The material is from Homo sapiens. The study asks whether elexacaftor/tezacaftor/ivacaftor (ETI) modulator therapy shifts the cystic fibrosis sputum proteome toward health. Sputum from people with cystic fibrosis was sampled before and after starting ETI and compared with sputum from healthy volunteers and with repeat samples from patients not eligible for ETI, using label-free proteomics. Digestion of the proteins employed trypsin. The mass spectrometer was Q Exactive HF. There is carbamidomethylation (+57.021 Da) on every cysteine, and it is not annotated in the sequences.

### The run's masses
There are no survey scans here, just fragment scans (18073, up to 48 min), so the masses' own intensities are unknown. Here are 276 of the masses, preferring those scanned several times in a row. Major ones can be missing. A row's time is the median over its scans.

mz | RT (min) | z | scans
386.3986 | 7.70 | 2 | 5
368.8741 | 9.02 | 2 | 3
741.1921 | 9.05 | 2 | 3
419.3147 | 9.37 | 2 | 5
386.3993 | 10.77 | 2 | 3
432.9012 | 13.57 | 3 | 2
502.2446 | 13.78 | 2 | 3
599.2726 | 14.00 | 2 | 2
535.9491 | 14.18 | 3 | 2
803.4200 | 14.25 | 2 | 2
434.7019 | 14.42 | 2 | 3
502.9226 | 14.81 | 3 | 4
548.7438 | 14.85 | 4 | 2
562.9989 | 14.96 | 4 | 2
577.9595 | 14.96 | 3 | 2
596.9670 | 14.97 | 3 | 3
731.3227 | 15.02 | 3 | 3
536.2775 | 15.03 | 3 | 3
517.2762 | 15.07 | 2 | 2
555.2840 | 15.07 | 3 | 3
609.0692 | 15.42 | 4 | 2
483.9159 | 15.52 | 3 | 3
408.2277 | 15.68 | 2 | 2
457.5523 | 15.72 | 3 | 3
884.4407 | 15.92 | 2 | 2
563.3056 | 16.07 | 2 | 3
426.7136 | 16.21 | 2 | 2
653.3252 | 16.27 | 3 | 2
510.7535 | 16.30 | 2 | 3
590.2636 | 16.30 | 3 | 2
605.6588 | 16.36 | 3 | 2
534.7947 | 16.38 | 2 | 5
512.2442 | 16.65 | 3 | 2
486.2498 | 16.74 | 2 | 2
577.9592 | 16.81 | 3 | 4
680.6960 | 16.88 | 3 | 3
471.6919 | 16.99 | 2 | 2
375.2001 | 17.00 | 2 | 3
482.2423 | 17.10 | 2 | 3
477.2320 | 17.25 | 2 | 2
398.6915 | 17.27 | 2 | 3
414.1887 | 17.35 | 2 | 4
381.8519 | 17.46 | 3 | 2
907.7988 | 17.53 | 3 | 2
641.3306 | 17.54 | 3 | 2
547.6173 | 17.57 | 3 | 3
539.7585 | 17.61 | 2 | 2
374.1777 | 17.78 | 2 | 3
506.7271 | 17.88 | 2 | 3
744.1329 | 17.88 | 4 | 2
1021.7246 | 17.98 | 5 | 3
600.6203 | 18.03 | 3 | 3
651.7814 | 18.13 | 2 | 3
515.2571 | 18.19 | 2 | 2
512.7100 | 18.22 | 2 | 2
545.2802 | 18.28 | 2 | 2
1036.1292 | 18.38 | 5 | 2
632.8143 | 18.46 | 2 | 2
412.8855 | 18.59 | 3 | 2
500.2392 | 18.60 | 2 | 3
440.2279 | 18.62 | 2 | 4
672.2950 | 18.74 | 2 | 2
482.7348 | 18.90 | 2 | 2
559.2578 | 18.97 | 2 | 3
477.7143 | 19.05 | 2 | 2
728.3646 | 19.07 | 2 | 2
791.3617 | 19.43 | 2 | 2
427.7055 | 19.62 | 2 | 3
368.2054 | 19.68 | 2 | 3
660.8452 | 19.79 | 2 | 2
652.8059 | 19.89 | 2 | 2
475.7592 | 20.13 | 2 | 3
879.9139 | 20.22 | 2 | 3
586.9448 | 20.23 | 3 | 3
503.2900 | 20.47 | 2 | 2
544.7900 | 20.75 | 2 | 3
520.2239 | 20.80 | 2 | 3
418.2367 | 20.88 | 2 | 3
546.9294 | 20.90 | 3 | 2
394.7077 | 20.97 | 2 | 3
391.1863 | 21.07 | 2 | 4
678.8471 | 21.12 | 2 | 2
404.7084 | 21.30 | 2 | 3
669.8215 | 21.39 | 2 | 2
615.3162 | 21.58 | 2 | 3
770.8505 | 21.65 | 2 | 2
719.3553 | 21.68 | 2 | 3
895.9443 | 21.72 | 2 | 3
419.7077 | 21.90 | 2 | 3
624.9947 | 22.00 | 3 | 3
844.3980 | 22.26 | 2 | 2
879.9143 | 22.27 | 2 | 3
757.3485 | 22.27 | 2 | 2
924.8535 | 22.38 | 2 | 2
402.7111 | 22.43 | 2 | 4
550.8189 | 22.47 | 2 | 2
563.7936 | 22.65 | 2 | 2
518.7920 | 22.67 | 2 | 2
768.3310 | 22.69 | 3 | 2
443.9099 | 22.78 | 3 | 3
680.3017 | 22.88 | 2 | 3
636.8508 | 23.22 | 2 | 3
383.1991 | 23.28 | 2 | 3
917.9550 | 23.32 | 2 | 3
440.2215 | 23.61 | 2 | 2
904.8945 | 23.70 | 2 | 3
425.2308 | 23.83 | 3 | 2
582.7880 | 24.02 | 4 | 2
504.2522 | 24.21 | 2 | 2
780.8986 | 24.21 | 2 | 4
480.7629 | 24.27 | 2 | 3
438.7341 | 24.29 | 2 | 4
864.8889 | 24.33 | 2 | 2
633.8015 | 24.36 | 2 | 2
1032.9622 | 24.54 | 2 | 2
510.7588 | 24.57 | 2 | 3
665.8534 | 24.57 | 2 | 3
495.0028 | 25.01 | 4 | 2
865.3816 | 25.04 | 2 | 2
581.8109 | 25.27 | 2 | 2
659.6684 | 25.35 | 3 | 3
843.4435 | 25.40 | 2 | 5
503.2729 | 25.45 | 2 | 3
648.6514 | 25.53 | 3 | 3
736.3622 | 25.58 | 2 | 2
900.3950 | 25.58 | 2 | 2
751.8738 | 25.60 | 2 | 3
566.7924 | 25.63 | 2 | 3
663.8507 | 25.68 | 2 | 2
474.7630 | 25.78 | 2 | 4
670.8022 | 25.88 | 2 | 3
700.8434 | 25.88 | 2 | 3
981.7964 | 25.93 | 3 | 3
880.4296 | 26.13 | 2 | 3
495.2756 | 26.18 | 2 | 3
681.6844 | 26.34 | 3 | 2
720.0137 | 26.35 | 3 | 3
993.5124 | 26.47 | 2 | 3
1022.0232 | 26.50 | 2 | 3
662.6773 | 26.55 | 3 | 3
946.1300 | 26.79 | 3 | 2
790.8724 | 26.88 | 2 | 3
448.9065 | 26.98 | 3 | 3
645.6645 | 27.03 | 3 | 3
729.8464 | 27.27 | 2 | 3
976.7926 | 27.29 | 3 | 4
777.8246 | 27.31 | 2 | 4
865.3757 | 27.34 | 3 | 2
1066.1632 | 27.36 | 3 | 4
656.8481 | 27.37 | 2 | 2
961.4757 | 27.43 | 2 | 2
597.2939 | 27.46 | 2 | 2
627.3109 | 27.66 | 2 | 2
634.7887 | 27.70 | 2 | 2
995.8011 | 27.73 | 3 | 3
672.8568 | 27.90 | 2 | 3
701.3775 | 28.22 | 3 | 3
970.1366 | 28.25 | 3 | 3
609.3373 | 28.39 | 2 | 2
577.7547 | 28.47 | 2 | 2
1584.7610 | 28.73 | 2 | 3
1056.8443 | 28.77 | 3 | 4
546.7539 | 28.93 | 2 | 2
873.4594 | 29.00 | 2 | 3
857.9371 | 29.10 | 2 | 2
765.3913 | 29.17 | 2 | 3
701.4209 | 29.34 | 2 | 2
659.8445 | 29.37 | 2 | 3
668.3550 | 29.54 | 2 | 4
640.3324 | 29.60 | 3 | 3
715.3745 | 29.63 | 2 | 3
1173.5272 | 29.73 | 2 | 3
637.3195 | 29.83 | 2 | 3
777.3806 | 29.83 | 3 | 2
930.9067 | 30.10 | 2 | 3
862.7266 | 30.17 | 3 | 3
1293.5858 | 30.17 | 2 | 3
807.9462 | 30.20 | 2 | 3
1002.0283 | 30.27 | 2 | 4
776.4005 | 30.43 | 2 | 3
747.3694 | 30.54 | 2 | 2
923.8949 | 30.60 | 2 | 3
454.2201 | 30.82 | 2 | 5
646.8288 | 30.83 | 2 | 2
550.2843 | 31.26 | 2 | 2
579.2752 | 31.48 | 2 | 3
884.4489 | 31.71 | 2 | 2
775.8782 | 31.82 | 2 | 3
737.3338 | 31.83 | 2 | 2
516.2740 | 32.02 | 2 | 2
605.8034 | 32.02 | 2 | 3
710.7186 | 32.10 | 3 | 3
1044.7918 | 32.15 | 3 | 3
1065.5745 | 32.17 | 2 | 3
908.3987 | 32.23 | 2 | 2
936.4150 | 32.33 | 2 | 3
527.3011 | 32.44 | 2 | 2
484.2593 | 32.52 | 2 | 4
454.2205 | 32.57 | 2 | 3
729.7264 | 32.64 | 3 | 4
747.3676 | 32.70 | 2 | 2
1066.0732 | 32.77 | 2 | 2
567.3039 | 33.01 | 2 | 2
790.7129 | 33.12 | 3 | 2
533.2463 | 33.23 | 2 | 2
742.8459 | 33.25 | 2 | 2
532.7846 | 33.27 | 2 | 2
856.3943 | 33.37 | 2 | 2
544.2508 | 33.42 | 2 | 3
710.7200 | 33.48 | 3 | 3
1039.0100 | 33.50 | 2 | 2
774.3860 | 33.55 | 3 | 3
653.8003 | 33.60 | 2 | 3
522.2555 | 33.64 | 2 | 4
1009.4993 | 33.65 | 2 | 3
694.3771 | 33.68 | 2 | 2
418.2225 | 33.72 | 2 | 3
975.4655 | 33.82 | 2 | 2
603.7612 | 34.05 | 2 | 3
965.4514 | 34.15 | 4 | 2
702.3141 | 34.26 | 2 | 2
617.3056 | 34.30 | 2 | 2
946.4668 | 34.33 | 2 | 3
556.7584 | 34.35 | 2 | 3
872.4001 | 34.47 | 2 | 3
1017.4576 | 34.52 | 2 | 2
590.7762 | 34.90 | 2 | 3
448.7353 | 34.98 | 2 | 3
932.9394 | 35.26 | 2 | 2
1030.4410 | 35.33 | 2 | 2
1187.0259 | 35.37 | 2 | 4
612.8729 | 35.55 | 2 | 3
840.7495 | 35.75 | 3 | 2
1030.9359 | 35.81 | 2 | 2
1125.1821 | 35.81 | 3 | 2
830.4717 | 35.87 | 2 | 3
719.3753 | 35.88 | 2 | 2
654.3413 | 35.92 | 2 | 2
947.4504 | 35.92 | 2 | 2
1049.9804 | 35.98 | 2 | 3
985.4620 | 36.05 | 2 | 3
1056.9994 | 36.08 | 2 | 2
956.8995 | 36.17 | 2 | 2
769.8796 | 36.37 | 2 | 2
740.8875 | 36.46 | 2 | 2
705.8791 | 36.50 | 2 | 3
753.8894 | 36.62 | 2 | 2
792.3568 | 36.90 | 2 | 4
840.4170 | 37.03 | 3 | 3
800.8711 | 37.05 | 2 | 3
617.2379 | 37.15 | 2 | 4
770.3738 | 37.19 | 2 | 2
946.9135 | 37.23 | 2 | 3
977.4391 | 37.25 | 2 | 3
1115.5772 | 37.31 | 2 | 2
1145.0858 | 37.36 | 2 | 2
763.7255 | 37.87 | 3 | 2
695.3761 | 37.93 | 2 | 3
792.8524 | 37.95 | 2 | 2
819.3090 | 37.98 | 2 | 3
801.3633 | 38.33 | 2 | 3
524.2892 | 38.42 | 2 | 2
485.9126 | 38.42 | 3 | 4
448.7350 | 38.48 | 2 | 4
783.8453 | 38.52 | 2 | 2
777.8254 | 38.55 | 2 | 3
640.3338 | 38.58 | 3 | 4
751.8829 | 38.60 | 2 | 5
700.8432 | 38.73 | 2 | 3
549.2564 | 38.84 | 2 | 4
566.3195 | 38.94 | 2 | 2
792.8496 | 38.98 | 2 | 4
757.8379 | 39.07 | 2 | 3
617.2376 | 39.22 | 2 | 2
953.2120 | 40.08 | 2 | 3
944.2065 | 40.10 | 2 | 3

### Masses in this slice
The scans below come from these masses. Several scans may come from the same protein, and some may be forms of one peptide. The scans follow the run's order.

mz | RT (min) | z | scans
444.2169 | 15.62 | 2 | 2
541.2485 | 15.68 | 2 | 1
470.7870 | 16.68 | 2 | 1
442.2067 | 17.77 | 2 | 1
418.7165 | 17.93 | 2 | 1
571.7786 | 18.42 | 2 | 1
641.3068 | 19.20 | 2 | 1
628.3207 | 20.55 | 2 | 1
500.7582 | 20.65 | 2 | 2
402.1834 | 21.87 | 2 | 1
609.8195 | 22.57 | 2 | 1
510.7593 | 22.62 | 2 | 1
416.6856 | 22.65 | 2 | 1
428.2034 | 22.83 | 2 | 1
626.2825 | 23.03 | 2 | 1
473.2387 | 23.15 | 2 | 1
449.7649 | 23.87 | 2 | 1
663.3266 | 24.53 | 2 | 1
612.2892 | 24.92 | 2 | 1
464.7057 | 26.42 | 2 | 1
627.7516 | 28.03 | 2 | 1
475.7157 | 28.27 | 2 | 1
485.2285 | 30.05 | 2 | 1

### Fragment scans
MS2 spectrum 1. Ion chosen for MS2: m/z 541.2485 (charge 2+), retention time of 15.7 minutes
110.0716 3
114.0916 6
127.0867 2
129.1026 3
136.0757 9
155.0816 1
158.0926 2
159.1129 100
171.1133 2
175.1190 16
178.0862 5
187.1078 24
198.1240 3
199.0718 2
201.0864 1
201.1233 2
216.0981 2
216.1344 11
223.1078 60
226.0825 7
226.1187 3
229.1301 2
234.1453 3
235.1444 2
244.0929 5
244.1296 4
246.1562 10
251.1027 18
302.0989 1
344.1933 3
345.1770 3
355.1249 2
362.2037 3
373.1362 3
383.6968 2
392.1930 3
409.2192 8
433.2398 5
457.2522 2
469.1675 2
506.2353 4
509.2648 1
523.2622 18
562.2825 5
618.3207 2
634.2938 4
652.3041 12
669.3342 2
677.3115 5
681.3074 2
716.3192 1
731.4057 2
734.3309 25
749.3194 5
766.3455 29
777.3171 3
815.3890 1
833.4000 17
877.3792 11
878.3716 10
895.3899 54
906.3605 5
Call: SVENENYAR
Estimated confidence: almost certain, 99%
Protein: Mucin-5B (MUC5B, Q9HC84)
Annotation: 136.0757 is Y immonium, 158.0926 is y1-NH3, 159.1129 is a2, 175.1190 is y1, 187.1078 is b2, 216.0981 is int. EN-CO, 226.0825 is int. EN-H2O, 229.1301 is y2-NH3, 244.0929 is int. EN, 246.1562 is y2, 355.1249 is int. ENE-H2O, 373.1362 is int. ENE, 392.1930 is y3-NH3, 409.2192 is y3, 506.2353 is y4-NH3, 523.2622 is y4, 634.2938 is y5-H2O, 652.3041 is y5, 749.3194 is y6-NH3, 766.3455 is y6, 877.3792 is y7-H2O, 878.3716 is y7-NH3, 895.3899 is y7

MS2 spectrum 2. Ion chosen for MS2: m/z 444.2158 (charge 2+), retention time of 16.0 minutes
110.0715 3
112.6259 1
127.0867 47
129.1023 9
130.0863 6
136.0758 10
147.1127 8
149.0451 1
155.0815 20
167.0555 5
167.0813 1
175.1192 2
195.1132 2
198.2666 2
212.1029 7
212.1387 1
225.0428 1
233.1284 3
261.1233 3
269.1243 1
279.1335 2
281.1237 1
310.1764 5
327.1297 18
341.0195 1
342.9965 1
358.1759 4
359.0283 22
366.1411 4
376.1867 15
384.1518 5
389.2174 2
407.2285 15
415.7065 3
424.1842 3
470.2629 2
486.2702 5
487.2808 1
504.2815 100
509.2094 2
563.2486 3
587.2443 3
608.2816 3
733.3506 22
Call: GPGGDPPYK
Estimated confidence: almost certain, 99%
Protein: Mucin-5B (MUC5B, Q9HC84)
Annotation: 127.0867 is a2, 129.1023 is y1-H2O, 130.0863 is y1-NH3, 136.0758 is Y immonium, 147.1127 is y1, 155.0815 is b2, 195.1132 is int. PP, 212.1029 is b3, 233.1284 is int. PY-CO, 261.1233 is int. PY, 269.1243 is b4, 310.1764 is y2, 327.1297 is int. PGGD, 358.1759 is y7-H2O++, 366.1411 is b5-H2O, 384.1518 is b5, 389.2174 is y3-H2O, 407.2285 is y3, 415.7065 is y8++, 424.1842 is int. PGGDP, 486.2702 is y4-H2O, 504.2815 is y4, 733.3506 is y7

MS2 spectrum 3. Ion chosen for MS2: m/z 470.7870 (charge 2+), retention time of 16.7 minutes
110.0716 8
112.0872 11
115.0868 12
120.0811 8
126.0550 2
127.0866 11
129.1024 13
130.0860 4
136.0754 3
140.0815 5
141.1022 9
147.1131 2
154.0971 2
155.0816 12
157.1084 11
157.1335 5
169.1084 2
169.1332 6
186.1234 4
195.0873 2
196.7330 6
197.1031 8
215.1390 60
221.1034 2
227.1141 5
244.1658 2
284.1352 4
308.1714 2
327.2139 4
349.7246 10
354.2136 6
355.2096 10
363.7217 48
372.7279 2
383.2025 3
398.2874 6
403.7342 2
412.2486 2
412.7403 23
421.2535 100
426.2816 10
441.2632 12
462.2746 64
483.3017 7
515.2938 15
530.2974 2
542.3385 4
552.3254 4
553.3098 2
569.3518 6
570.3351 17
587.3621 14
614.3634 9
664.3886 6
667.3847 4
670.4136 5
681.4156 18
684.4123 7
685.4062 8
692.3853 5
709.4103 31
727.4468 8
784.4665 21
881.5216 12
Call: RGLVGSRPV
Estimated confidence: almost certain, 99%
Protein: Mucin-5B (MUC5B, Q9HC84)
Annotation: 112.0872 is R-NH3 immonium, 197.1031 is b2-NH3, 215.1390 is y2, 327.2139 is b3, 354.2136 is y3-NH3, 355.2096 is b7-NH3++, 363.7217 is b7++, 398.2874 is a4, 403.7342 is b8-NH3++, 412.2486 is b8++, 426.2816 is b4, 462.2746 is p-NH3++, 483.3017 is b5, 515.2938 is y5, 542.3385 is a6, 552.3254 is b6-H2O, 553.3098 is b6-NH3, 570.3351 is b6, 614.3634 is y6, 709.4103 is b7-NH3, 727.4468 is y7, 784.4665 is y8

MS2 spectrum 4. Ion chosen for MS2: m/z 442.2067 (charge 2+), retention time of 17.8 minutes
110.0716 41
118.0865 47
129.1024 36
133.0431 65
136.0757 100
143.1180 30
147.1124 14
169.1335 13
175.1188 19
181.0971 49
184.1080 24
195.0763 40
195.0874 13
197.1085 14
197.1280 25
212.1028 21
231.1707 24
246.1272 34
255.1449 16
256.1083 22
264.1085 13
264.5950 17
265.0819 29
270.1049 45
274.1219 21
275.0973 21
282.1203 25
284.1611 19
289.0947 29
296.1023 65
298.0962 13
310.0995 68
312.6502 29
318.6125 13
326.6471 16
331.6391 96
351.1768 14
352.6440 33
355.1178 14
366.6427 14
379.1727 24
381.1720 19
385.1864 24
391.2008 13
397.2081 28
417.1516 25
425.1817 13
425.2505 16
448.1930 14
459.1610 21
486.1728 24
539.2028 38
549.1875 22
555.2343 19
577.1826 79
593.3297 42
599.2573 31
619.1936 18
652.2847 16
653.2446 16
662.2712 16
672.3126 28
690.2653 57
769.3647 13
Call: NPSGHCLV
Estimated confidence: almost certain, 98%
Protein: Mucin-5B (MUC5B, Q9HC84)
Annotation: 110.0716 is H immonium, 118.0865 is y1, 133.0431 is C(cam) immonium, 184.1080 is a2, 195.0763 is b2-NH3, 212.1028 is b2, 231.1707 is y2, 318.6125 is b6-NH3++, 385.1864 is y7++, 391.2008 is y3, 653.2446 is b6, 672.3126 is y6, 769.3647 is y7

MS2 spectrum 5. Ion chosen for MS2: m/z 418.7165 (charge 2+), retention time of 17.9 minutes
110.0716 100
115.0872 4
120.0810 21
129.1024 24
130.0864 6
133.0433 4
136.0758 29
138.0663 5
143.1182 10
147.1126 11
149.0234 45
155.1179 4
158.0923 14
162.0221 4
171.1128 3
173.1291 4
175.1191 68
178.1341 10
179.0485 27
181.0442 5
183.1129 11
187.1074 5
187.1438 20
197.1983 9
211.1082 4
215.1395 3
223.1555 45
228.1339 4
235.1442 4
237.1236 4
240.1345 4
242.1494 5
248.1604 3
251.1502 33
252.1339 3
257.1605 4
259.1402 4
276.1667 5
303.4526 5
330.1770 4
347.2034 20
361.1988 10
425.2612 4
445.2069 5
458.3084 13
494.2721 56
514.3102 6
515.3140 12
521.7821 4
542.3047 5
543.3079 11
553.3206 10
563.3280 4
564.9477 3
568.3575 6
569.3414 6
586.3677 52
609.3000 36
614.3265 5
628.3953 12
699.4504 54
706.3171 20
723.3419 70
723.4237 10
Call: INDFATR
Estimated confidence: almost certain, 99%
Protein: Mucin-5B (MUC5B, Q9HC84)
Annotation: 120.0810 is F immonium, 158.0923 is y1-NH3, 175.1191 is y1, 211.1082 is b2-NH3, 228.1339 is b2, 259.1402 is y2-NH3, 276.1667 is y2, 330.1770 is y3-NH3, 347.2034 is y3, 494.2721 is y4, 609.3000 is y5, 706.3171 is y6-NH3, 723.3419 is y6

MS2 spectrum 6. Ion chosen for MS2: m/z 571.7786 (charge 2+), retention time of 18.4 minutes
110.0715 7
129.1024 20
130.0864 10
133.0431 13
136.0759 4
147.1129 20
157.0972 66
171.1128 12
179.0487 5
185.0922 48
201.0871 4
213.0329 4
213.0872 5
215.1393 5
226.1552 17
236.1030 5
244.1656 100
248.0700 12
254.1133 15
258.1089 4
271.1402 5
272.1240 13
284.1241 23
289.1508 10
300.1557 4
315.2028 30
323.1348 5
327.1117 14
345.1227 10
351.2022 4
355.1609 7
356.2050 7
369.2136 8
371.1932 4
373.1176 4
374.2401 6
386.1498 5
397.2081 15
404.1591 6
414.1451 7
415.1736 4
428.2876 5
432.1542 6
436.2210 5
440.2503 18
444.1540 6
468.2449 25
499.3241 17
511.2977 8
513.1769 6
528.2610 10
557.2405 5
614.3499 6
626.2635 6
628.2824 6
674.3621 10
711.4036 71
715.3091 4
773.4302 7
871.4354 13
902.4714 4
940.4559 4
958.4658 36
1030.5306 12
Call: SPSCPDALAPK
Estimated confidence: almost certain, 99%
Protein: Mucin-5B (MUC5B, Q9HC84) (or a close relative)
Annotation: 129.1024 is y1-H2O, 130.0864 is y1-NH3, 133.0431 is C(cam) immonium, 147.1129 is y1, 157.0972 is a2, 185.0922 is b2, 213.0872 is int. PD, 226.1552 is y2-H2O, 244.1656 is y2, 248.0700 is int. SC, 254.1133 is b3-H2O, 272.1240 is b3, 284.1241 is int. PDA, 300.1557 is int. DAL, 315.2028 is y3, 327.1117 is int. PSC-H2O, 345.1227 is int. PSC, 356.2050 is y7++, 371.1932 is int. DALA, 373.1176 is int. CPD, 397.2081 is int. PDAL, 404.1591 is a4, 414.1451 is b4-H2O, 428.2876 is y4, 432.1542 is b4, 436.2210 is y8++, 444.1540 is int. CPDA, 468.2449 is int. PDALA, 499.3241 is y5, 528.2610 is y10++, 614.3499 is y6, 711.4036 is y7, 871.4354 is y8, 940.4559 is y9-H2O, 958.4658 is y9

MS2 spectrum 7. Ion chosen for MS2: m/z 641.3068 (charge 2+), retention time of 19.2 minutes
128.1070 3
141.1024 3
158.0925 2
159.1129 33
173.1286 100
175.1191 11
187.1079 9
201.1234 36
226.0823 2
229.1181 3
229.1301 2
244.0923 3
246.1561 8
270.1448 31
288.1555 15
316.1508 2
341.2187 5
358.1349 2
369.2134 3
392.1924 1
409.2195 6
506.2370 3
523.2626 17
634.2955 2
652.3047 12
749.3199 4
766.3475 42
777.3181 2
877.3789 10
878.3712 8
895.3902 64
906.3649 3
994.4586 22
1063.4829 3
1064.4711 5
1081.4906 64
Relative to scan 1, this peptide measures about 200.12 Da heavier. The peaks in common include scan 1's y1, y2, y3, y4, y5, y6 and y7.
Call: SLSVENENYAR
Estimated confidence: almost certain, 99%
Protein: Mucin-5B (MUC5B, Q9HC84)
Annotation: 158.0925 is y1-NH3, 159.1129 is int. SV-CO, 173.1286 is a2, 175.1191 is y1, 187.1079 is int. SV, 201.1234 is b2, 226.0823 is int. EN-H2O, 229.1181 is int. VE, 229.1301 is y2-NH3, 244.0923 is int. EN, 246.1561 is y2, 270.1448 is b3-H2O, 288.1555 is b3, 316.1508 is int. SVE, 358.1349 is int. NEN, 369.2134 is b4-H2O, 392.1924 is y3-NH3, 409.2195 is y3, 506.2370 is y4-NH3, 523.2626 is y4, 634.2955 is y5-H2O, 652.3047 is y5, 749.3199 is y6-NH3, 766.3475 is y6, 877.3789 is y7-H2O, 878.3712 is y7-NH3, 895.3902 is y7, 994.4586 is y8, 1063.4829 is y9-H2O, 1064.4711 is y9-NH3, 1081.4906 is y9

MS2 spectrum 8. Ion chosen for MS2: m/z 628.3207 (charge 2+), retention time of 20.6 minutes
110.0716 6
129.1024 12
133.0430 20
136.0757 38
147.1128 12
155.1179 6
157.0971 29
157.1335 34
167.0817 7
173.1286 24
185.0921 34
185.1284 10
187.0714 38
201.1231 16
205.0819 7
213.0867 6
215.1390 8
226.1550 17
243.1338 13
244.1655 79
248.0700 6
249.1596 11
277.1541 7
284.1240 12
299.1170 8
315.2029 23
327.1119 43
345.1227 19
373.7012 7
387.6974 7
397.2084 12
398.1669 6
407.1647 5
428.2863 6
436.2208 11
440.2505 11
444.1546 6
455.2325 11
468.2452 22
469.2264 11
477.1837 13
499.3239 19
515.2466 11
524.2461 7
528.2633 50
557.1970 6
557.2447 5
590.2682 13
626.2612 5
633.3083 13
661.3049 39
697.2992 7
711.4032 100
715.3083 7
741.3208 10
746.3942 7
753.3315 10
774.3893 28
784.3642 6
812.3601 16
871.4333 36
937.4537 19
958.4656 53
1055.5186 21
Against scan 6, the neutral mass is about 113.08 Da heavier. Shared peaks include that scan's y3, y4, y5, y7, y8, y8++, y9 and y10++.
Call: LSPSCPDALAPK
Estimated confidence: almost certain, 99%
Protein: Mucin-5B (MUC5B, Q9HC84) (or a close relative)
Annotation: 129.1024 is y1-H2O, 133.0430 is C(cam) immonium, 147.1128 is y1, 173.1286 is a2, 201.1231 is b2, 226.1550 is y2-H2O, 244.1655 is y2, 284.1240 is int. PDA, 315.2029 is y3, 327.1119 is int. PSC-H2O, 345.1227 is int. PSC, 397.2084 is int. PDAL, 428.2863 is y4, 436.2208 is y8++, 444.1546 is int. CPDA, 468.2452 is int. PDALA, 499.3239 is y5, 528.2633 is y10++, 711.4032 is y7, 871.4333 is y8, 958.4656 is y9, 1055.5186 is y10

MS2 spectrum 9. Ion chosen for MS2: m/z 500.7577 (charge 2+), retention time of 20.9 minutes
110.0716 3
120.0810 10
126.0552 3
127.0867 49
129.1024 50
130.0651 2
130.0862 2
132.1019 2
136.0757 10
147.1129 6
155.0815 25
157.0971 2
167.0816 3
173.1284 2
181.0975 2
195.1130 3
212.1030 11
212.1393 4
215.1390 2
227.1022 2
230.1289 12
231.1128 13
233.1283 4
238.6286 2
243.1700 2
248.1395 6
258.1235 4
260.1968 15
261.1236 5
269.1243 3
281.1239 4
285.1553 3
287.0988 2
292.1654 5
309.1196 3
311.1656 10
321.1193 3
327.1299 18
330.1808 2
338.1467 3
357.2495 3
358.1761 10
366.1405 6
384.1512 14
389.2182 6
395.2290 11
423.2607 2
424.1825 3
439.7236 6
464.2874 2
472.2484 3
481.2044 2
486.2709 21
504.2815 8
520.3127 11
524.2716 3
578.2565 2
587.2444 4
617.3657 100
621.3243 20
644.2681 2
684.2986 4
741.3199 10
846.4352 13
Compared with scan 2, the neutral mass is about 113.08 Da heavier. Recurring here: scan 2's b2, b3, b4 and b5. Shifted by that mass: that scan's y1 to 260.1968 (y2 here), y2 to 423.2607 (y3 here), y3 to 520.3127 (y4 here), y4 to 617.3657 (y5 here), y7 to 846.4352 (y8 here).
Call: GPGGDPPYKI
Estimated confidence: almost certain, 99%
Protein: Mucin-5B (MUC5B, Q9HC84)
Annotation: 127.0867 is a2, 132.1019 is y1, 136.0757 is Y immonium, 155.0815 is b2, 195.1130 is int. PP, 212.1030 is b3, 233.1283 is int. PY-CO, 243.1700 is y2-NH3, 260.1968 is y2, 261.1236 is int. PY, 269.1243 is b4, 292.1654 is int. YK, 327.1299 is int. PGGD, 358.1761 is int. PPY, 366.1405 is b5-H2O, 384.1512 is b5, 389.2182 is int. PYK, 423.2607 is y3, 424.1825 is int. PGGDP, 472.2484 is y9++, 481.2044 is b6, 486.2709 is int. PPYK, 520.3127 is y4, 578.2565 is b7, 617.3657 is y5, 741.3199 is b8, 846.4352 is y8

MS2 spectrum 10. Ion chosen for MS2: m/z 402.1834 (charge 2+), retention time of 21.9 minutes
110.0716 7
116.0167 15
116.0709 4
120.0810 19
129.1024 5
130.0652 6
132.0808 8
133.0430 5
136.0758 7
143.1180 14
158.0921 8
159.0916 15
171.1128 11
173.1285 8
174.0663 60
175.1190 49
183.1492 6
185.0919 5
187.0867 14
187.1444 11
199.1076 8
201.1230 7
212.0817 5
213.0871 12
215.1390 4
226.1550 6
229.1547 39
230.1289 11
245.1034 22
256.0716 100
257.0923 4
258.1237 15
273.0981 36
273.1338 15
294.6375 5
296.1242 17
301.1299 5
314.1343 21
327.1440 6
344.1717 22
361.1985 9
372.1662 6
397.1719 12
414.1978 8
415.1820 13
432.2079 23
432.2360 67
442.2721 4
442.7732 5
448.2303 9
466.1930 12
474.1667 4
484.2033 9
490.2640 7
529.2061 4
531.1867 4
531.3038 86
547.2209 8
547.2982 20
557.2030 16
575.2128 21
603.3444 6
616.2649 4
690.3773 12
Call: TPDTCPL
Estimated confidence: highly likely, 90%
Protein: Mucin-5B (MUC5B, Q9HC84)
Annotation: 133.0430 is C(cam) immonium, 171.1128 is a2, 199.1076 is b2, 229.1547 is y2, 296.1242 is b3-H2O, 314.1343 is b3, 397.1719 is b4-H2O, 415.1820 is b4, 547.2209 is a5, 557.2030 is b5-H2O, 575.2128 is b5

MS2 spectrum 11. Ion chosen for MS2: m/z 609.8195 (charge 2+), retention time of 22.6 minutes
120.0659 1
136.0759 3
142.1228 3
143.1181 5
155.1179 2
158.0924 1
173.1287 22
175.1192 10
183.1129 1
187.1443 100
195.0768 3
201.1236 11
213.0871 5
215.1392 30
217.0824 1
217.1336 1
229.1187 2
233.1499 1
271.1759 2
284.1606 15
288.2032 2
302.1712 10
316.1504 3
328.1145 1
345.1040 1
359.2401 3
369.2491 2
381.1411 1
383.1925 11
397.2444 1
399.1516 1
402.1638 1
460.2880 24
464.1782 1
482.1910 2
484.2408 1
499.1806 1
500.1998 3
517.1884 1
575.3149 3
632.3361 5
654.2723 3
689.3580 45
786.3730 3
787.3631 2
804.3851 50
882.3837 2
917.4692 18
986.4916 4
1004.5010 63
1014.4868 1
Call: TLSLDGGDTAIR
Estimated confidence: almost certain, 99%
Protein: Mucin-5B (MUC5B, Q9HC84)
Annotation: 158.0924 is y1-NH3, 173.1287 is int. LS-CO, 175.1192 is y1, 183.1129 is int. LS-H2O, 187.1443 is a2, 201.1236 is int. LS, 215.1392 is b2, 217.0824 is int. DT, 229.1187 is int. LD, 271.1759 is y2-NH3, 284.1606 is b3-H2O, 288.2032 is y2, 302.1712 is b3, 316.1504 is int. SLD, 345.1040 is int. DGGD, 359.2401 is y3, 397.2444 is b4-H2O, 460.2880 is y4, 575.3149 is y5, 632.3361 is y6, 689.3580 is y7, 786.3730 is y8-H2O, 787.3631 is y8-NH3, 804.3851 is y8, 917.4692 is y9, 986.4916 is y10-H2O, 1004.5010 is y10

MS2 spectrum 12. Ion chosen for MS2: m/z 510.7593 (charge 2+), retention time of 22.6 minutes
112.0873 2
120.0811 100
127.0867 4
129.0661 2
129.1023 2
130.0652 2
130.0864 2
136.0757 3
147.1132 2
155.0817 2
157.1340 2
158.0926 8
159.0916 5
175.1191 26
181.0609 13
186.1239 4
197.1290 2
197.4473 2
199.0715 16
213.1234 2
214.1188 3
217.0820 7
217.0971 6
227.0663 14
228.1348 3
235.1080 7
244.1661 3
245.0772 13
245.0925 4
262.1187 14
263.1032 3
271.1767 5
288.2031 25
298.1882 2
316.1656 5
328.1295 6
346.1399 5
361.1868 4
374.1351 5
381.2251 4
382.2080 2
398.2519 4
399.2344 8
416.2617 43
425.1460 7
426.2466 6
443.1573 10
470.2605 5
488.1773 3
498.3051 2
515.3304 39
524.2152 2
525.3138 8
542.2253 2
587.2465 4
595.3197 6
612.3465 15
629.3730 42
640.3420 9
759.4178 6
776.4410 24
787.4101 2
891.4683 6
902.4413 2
Call: EDFNVQLR
Estimated confidence: almost certain, 99%
Protein: Mucin-5B (MUC5B, Q9HC84)
Annotation: 112.0873 is R-NH3 immonium, 120.0811 is F immonium, 158.0926 is y1-NH3, 175.1191 is y1, 186.1239 is int. NV-CO, 214.1188 is int. NV, 217.0820 is a2, 227.0663 is b2-H2O, 228.1348 is int. VQ, 235.1080 is int. DF-CO, 245.0772 is b2, 262.1187 is int. FN, 263.1032 is int. DF, 271.1767 is y2-NH3, 288.2031 is y2, 361.1868 is int. FNV, 374.1351 is b3-H2O, 398.2519 is y3-H2O, 399.2344 is y3-NH3, 416.2617 is y3, 488.1773 is b4-H2O, 498.3051 is y4-NH3, 515.3304 is y4, 587.2465 is b5-H2O, 612.3465 is y5-NH3, 629.3730 is y5, 759.4178 is y6-NH3, 776.4410 is y6, 891.4683 is y7

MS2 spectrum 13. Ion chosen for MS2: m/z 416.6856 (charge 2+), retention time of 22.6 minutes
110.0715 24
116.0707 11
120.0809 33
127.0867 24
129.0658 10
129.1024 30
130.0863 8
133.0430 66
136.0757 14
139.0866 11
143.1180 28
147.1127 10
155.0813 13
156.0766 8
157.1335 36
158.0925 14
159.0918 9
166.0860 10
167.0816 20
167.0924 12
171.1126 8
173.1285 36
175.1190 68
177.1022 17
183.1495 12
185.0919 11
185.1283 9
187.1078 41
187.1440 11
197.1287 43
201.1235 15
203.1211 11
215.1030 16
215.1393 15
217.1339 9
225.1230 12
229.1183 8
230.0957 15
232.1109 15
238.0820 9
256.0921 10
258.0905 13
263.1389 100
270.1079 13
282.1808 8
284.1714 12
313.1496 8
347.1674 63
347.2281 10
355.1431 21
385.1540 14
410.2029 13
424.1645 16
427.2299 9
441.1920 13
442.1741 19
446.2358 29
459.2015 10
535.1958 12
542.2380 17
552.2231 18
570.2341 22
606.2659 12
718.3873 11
Call: CPPSQPF
Estimated confidence: highly likely, 95%
Protein: Mucin-5B (MUC5B, Q9HC84)
Annotation: 120.0809 is F immonium, 133.0430 is a1, 166.0860 is y1, 230.0957 is a2, 258.0905 is b2, 263.1389 is y2, 313.1496 is int. PSQ, 355.1431 is b3, 410.2029 is int. PPSQ, 424.1645 is b4-H2O, 442.1741 is b4, 542.2380 is a5, 552.2231 is b5-H2O, 570.2341 is b5

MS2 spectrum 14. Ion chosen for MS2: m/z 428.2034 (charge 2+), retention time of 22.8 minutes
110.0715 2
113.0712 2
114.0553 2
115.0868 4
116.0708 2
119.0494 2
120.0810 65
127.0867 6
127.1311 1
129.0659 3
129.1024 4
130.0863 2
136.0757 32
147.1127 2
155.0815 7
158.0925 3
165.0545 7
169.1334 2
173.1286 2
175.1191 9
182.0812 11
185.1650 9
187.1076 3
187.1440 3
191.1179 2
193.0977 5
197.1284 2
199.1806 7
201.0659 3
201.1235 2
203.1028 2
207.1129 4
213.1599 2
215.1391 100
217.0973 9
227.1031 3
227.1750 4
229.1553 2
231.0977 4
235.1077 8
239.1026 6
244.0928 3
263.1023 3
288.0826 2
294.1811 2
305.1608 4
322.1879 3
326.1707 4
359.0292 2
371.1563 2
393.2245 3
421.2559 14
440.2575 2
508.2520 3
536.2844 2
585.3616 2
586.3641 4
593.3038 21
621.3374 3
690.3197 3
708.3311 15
Call: FDGDVFR
Estimated confidence: almost certain, 99%
Protein: Mucin-5B (MUC5B, Q9HC84) (or a close relative)
Annotation: 120.0810 is F immonium, 158.0925 is y1-NH3, 175.1191 is y1, 235.1077 is a2, 263.1023 is b2, 288.0826 is int. DGD, 305.1608 is y2-NH3, 322.1879 is y2, 421.2559 is y3, 536.2844 is y4, 593.3038 is y5, 690.3197 is y6-H2O, 708.3311 is y6

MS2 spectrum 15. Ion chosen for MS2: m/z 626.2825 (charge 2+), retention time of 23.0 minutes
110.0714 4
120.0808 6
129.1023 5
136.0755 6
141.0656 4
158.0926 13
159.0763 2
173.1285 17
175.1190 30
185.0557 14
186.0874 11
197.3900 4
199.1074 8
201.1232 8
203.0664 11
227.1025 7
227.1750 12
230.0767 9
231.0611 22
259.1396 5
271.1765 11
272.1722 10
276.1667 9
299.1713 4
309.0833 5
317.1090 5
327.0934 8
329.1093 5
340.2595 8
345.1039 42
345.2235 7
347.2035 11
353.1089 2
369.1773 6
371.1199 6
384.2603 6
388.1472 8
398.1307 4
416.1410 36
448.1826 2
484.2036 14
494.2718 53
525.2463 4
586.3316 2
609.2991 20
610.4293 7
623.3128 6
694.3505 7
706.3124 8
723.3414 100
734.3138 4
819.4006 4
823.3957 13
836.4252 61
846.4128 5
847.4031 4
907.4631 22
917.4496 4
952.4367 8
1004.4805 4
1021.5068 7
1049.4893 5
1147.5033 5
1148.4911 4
Relative to scan 5, this peptide measures about 415.13 Da heavier. The peaks in common include scan 5's y1, y2, y3, y4, y5 and y6.
Call: DDNAINDFATR
Estimated confidence: almost certain, 99%
Protein: Mucin-5B (MUC5B, Q9HC84)
Annotation: 120.0808 is F immonium, 158.0926 is y1-NH3, 175.1190 is y1, 186.0874 is int. NA, 203.0664 is a2, 230.0767 is int. DN, 231.0611 is b2, 259.1396 is y2-NH3, 276.1667 is y2, 299.1713 is int. NAI, 317.1090 is a3, 327.0934 is b3-H2O, 345.1039 is b3, 347.2035 is y3, 388.1472 is a4, 398.1307 is b4-H2O, 416.1410 is b4, 448.1826 is int. NDFA, 494.2718 is y4, 609.2991 is y5, 706.3124 is y6-NH3, 723.3414 is y6, 819.4006 is y7-NH3, 836.4252 is y7, 907.4631 is y8, 1004.4805 is y9-NH3, 1021.5068 is y9

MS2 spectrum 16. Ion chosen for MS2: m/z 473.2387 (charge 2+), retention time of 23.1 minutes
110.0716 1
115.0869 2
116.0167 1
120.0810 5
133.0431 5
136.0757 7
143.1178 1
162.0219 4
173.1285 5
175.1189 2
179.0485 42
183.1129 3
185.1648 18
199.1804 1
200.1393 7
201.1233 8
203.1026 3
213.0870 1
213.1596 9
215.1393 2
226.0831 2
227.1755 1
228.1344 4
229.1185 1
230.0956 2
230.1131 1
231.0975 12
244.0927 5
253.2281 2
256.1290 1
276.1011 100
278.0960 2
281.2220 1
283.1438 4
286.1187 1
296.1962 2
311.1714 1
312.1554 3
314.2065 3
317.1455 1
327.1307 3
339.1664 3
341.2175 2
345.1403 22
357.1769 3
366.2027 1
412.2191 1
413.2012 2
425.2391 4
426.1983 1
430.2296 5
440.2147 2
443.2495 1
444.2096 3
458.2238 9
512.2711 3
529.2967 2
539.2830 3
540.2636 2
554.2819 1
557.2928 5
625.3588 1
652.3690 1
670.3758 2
Call: IVTENIPC
Estimated confidence: almost certain, 99%
Protein: Mucin-5B (MUC5B, Q9HC84)
Annotation: 133.0431 is C(cam) immonium, 173.1285 is int. VT-CO, 179.0485 is y1, 183.1129 is int. VT-H2O, 185.1648 is a2, 200.1393 is int. NI-CO, 201.1233 is int. VT, 203.1026 is int. TE-CO, 213.0870 is int. TE-H2O, 213.1596 is b2, 226.0831 is int. EN-H2O, 228.1344 is int. NI, 231.0975 is int. TE, 244.0927 is int. EN, 276.1011 is y2, 296.1962 is b3-H2O, 314.2065 is b3, 327.1307 is int. TEN-H2O, 339.1664 is int. ENI-H2O, 345.1403 is int. TEN, 357.1769 is int. ENI, 425.2391 is b4-H2O, 443.2495 is b4, 444.2096 is int. VTEN, 458.2238 is int. TENI, 529.2967 is a5, 539.2830 is b5-H2O, 540.2636 is b5-NH3, 557.2928 is b5, 652.3690 is b6-H2O, 670.3758 is b6

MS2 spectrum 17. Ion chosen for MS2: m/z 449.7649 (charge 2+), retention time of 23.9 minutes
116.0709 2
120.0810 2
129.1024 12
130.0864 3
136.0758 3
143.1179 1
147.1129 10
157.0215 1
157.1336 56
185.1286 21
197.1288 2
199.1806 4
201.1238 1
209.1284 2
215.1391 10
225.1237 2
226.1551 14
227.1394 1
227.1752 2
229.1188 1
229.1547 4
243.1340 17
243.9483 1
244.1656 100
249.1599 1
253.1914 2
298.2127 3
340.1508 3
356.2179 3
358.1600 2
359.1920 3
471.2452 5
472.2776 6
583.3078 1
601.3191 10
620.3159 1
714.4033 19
Call: ALLELDPK
Estimated confidence: almost certain, 99%
Protein: Mucin-5B (MUC5B, Q9HC84)
Annotation: 129.1024 is y1-H2O, 130.0864 is y1-NH3, 147.1129 is y1, 157.1336 is a2, 185.1286 is b2, 199.1806 is int. LL-CO, 201.1238 is int. LD-CO, 215.1391 is int. LE-CO, 225.1237 is int. LE-H2O, 226.1551 is y2-H2O, 227.1394 is y2-NH3, 227.1752 is int. LL, 229.1188 is int. LD, 243.1340 is int. LE, 244.1656 is y2, 298.2127 is b3, 340.1508 is int. ELD-H2O, 356.2179 is int. LLE, 358.1600 is int. ELD, 359.1920 is y3, 471.2452 is int. LELD, 472.2776 is y4, 583.3078 is y5-H2O, 601.3191 is y5, 714.4033 is y6

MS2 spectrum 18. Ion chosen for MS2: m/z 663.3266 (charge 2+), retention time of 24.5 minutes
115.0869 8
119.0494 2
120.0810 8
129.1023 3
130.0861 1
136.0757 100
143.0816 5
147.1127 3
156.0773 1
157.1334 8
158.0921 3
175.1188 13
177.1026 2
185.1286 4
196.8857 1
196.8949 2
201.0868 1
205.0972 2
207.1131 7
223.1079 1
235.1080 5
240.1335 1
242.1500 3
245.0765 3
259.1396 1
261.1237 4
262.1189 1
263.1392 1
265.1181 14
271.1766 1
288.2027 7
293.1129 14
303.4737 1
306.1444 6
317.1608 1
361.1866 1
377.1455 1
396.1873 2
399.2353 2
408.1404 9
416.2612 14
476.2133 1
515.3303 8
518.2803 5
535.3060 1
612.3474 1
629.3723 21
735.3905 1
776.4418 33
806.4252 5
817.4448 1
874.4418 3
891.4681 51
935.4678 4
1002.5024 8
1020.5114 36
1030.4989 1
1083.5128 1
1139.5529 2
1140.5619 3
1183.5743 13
Compared with scan 12, this peptide measures about 305.13 Da heavier. The peaks in common include scan 12's y1, y2, y3, y4, y5, y6 and y7.
Call: AAYEDFNVQLR
Estimated confidence: almost certain, 99%
Protein: Mucin-5B (MUC5B, Q9HC84)
Annotation: 115.0869 is a2, 120.0810 is F immonium, 136.0757 is Y immonium, 143.0816 is b2, 158.0921 is y1-NH3, 175.1188 is y1, 207.1131 is int. AY-CO, 235.1080 is int. AY, 245.0765 is int. ED, 262.1189 is int. FN, 265.1181 is int. YE-CO, 271.1766 is y2-NH3, 288.2027 is y2, 293.1129 is int. YE, 306.1444 is b3, 361.1866 is int. FNV, 377.1455 is int. DFN, 399.2353 is y3-NH3, 408.1404 is int. YED, 416.2612 is y3, 476.2133 is int. DFNV, 515.3303 is y4, 612.3474 is y5-NH3, 629.3723 is y5, 776.4418 is y6, 874.4418 is y7-NH3, 891.4681 is y7, 1002.5024 is y8-H2O, 1020.5114 is y8, 1183.5743 is y9
Probable second peptide in the scan: ALGFEAAESSLTK (2+), giving 147.1127 is y1, 185.1286 is b2, 242.1500 is b3, 535.3060 is y5, 735.3905 is y7, 806.4252 is y8, 935.4678 is y9, 1139.5529 is y11

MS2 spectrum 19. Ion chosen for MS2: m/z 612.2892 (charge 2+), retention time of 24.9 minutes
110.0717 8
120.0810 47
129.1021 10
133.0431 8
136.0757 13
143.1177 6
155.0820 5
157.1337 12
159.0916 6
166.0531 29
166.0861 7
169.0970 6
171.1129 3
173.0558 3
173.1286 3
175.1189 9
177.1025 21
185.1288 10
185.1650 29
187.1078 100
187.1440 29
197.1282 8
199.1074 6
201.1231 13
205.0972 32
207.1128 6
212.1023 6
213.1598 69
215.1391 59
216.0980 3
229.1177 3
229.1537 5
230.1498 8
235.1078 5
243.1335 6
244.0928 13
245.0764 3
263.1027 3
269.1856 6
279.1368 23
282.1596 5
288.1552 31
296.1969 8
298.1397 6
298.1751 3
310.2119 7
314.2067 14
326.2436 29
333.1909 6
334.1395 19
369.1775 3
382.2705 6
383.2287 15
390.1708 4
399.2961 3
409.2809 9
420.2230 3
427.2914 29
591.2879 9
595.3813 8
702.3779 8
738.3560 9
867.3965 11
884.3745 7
Call: GDALEFGNSWK
Estimated confidence: highly likely, 90%
Protein: Mucin-5B (MUC5B, Q9HC84)
Annotation: 120.0810 is F immonium, 129.1021 is y1-H2O, 159.0916 is W immonium, 173.0558 is b2, 216.0980 is a3, 244.0928 is b3, 333.1909 is y2, 420.2230 is y3, 591.2879 is y5, 738.3560 is y6, 867.3965 is y7

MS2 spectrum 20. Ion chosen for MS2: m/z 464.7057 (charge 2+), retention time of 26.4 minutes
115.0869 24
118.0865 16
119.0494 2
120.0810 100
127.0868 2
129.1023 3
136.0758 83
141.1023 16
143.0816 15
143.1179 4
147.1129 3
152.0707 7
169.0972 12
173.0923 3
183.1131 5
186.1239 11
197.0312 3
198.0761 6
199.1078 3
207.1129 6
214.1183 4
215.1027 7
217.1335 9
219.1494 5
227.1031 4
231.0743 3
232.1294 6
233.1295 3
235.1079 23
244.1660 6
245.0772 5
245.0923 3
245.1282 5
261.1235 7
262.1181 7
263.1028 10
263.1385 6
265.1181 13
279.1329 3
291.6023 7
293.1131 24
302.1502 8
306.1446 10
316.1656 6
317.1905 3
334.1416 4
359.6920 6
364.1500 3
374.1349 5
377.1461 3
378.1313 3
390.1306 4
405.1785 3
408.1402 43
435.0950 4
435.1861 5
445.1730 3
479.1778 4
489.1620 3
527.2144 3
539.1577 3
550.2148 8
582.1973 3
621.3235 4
Compared with scan 18, this peptide measures about 397.24 Da lighter. Recurring here: scan 18's b2 and b3. Shifted by that mass: scan 18's y4 to 118.0865 (y1 here), y5 to 232.1294 (y2 here).
Call: AAYEDFNV
Estimated confidence: more likely than not, 80%
Protein: Mucin-5B (MUC5B, Q9HC84), if the peptide is right
Annotation: 115.0869 is a2, 118.0865 is y1, 120.0810 is F immonium, 136.0758 is Y immonium, 143.0816 is b2, 207.1129 is int. AY-CO, 214.1183 is y2-H2O, 215.1027 is y2-NH3, 232.1294 is y2, 235.1079 is int. AY, 245.0772 is int. ED, 262.1181 is int. FN, 263.1028 is int. DF, 265.1181 is int. YE-CO, 293.1131 is int. YE, 306.1446 is b3, 364.1500 is int. AYE, 377.1461 is int. DFN, 390.1306 is int. YED-H2O, 408.1402 is int. YED, 435.1861 is b4, 479.1778 is int. AYED, 550.2148 is b5

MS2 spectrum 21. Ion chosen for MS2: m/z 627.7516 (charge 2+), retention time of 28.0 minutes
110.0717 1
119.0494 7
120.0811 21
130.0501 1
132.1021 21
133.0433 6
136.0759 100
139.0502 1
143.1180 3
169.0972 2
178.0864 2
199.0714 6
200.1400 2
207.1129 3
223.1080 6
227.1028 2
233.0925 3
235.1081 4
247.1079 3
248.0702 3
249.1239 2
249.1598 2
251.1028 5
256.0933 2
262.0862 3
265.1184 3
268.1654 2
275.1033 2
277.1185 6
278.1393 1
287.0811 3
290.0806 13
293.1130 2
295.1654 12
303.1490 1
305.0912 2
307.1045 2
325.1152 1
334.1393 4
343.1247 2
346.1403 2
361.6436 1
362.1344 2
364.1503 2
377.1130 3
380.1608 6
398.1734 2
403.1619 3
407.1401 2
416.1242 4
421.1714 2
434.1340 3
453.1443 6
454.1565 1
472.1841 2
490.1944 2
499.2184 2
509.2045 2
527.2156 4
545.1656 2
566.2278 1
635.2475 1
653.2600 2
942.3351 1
Call: YSFEGSCEYI
Estimated confidence: almost certain, 99%
Protein: Mucin-5B (MUC5B, Q9HC84)
Annotation: 120.0811 is F immonium, 132.1021 is y1, 133.0433 is C(cam) immonium, 136.0759 is Y immonium, 207.1129 is int. SF-CO, 223.1080 is a2, 233.0925 is b2-H2O, 235.1081 is int. SF, 248.0702 is int. SC, 249.1239 is int. FE-CO, 251.1028 is b2, 262.0862 is int. CE-CO, 265.1184 is int. EY-CO, 275.1033 is int. EY-H2O, 277.1185 is int. FE, 287.0811 is int. GSC-H2O, 290.0806 is int. CE, 293.1130 is int. EY, 295.1654 is y2, 305.0912 is int. GSC, 334.1393 is int. FEG, 346.1403 is int. SFE-H2O, 364.1503 is int. SFE, 377.1130 is int. SCE, 380.1608 is b3-H2O, 398.1734 is b3, 421.1714 is int. SFEG, 434.1340 is int. EGSC, 453.1443 is int. CEY, 499.2184 is a4, 509.2045 is b4-H2O, 527.2156 is b4, 566.2278 is b5-H2O, 653.2600 is b6-H2O, 942.3351 is b8-H2O

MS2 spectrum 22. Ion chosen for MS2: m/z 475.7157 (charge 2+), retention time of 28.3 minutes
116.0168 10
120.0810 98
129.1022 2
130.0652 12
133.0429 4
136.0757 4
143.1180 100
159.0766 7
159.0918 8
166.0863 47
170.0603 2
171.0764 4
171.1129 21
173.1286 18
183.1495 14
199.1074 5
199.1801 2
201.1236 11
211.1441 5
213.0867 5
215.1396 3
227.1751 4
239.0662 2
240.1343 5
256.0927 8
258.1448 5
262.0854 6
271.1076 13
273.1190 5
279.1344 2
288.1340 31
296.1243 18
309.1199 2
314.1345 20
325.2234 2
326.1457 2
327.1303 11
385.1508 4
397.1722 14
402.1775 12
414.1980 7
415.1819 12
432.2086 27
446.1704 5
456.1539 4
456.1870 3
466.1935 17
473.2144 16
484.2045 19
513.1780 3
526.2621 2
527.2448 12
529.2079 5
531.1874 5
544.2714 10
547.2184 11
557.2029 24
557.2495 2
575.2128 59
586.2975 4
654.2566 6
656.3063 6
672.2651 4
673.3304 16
Relative to scan 10, this peptide measures about 147.06 Da heavier. Shared peaks include scan 10's b2, b3, b4 and b5.
Call: TPDTCPLF
Estimated confidence: almost certain, 99%
Protein: Mucin-5B (MUC5B, Q9HC84)
Annotation: 120.0810 is F immonium, 133.0429 is C(cam) immonium, 166.0863 is y1, 171.1129 is a2, 199.1074 is b2, 296.1243 is b3-H2O, 314.1345 is b3, 397.1722 is b4-H2O, 415.1819 is b4, 547.2184 is a5, 557.2029 is b5-H2O, 575.2128 is b5, 654.2566 is b6-H2O, 672.2651 is b6

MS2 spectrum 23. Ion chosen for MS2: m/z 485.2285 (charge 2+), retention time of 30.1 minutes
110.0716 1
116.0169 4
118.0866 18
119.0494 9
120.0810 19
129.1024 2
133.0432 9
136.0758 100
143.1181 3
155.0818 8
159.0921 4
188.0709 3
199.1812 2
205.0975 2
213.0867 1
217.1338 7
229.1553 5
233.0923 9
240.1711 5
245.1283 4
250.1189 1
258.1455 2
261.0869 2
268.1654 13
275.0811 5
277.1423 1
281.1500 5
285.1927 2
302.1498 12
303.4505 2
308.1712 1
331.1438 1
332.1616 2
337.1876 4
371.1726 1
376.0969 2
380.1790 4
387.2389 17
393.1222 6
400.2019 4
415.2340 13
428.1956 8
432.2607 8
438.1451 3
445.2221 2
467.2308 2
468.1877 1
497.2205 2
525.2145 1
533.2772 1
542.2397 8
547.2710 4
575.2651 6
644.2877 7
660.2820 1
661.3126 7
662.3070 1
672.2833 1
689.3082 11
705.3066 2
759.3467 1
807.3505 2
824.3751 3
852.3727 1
Call: FPGLCNYV
Estimated confidence: almost certain, 98%
Protein: Mucin-5B (MUC5B, Q9HC84) (or a close relative)
Annotation: 118.0866 is y1, 120.0810 is F immonium, 133.0432 is C(cam) immonium, 136.0758 is Y immonium, 155.0818 is int. PG, 217.1338 is a2, 245.1283 is b2, 268.1654 is int. PGL, 275.0811 is int. CN, 281.1500 is y2, 302.1498 is b3, 331.1438 is int. GLC, 387.2389 is a4, 415.2340 is b4, 428.1956 is int. PGLC, 438.1451 is int. CNY, 542.2397 is int. PGLCN, 547.2710 is a5, 575.2651 is b5, 661.3126 is a6, 672.2833 is b6-NH3, 689.3082 is b6, 705.3066 is int. PGLCNY, 824.3751 is a7, 852.3727 is b7

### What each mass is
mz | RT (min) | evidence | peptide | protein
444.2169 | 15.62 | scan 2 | GPGGDPPYK | MUC5B
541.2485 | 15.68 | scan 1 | SVENENYAR | MUC5B
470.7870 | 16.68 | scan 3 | RGLVGSRPV | MUC5B
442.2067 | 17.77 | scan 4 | NPSGHCLV | MUC5B
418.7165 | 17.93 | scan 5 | INDFATR | MUC5B
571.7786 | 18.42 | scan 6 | SPSCPDALAPK | MUC5B (or a close relative)
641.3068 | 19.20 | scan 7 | SLSVENENYAR | MUC5B
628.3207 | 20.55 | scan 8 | LSPSCPDALAPK | MUC5B (or a close relative)
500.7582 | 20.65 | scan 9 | GPGGDPPYKI | MUC5B
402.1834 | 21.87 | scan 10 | TPDTCPL | MUC5B
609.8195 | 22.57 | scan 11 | TLSLDGGDTAIR | MUC5B
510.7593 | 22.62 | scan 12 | EDFNVQLR | MUC5B
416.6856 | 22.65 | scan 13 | CPPSQPF | MUC5B
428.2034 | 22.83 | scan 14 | FDGDVFR | MUC5B (or a close relative)
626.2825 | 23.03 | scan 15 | DDNAINDFATR | MUC5B
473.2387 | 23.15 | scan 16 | IVTENIPC | MUC5B
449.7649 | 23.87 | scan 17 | ALLELDPK | MUC5B
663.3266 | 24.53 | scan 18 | AAYEDFNVQLR | MUC5B
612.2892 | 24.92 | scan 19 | GDALEFGNSWK | MUC5B
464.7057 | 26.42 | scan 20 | AAYEDFNV (uncertain) | MUC5B, if the peptide is right
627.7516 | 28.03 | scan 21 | YSFEGSCEYI | MUC5B
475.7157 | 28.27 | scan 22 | TPDTCPLF | MUC5B
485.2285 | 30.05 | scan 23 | FPGLCNYV | MUC5B (or a close relative)

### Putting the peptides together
- Scans 1, 2, 3, 4, 5, 6, 7, 8, 9, 10, 11, 12, 13, 14, 15, 16, 17, 18, 19, 21, 22 and 23: 22 peptides of Mucin-5B (MUC5B, Q9HC84). These scans cover residues 88-102, 109-128, 191-198, 482-493, 609-619, 911-920, 937-944, 977-986, 1030-1040, 1046-1068, 1147-1154, 1181-1188 and 1200-1206 of its 5762 residues. 4 of the peptides could also come from a close relative. Scan 20 may belong here too.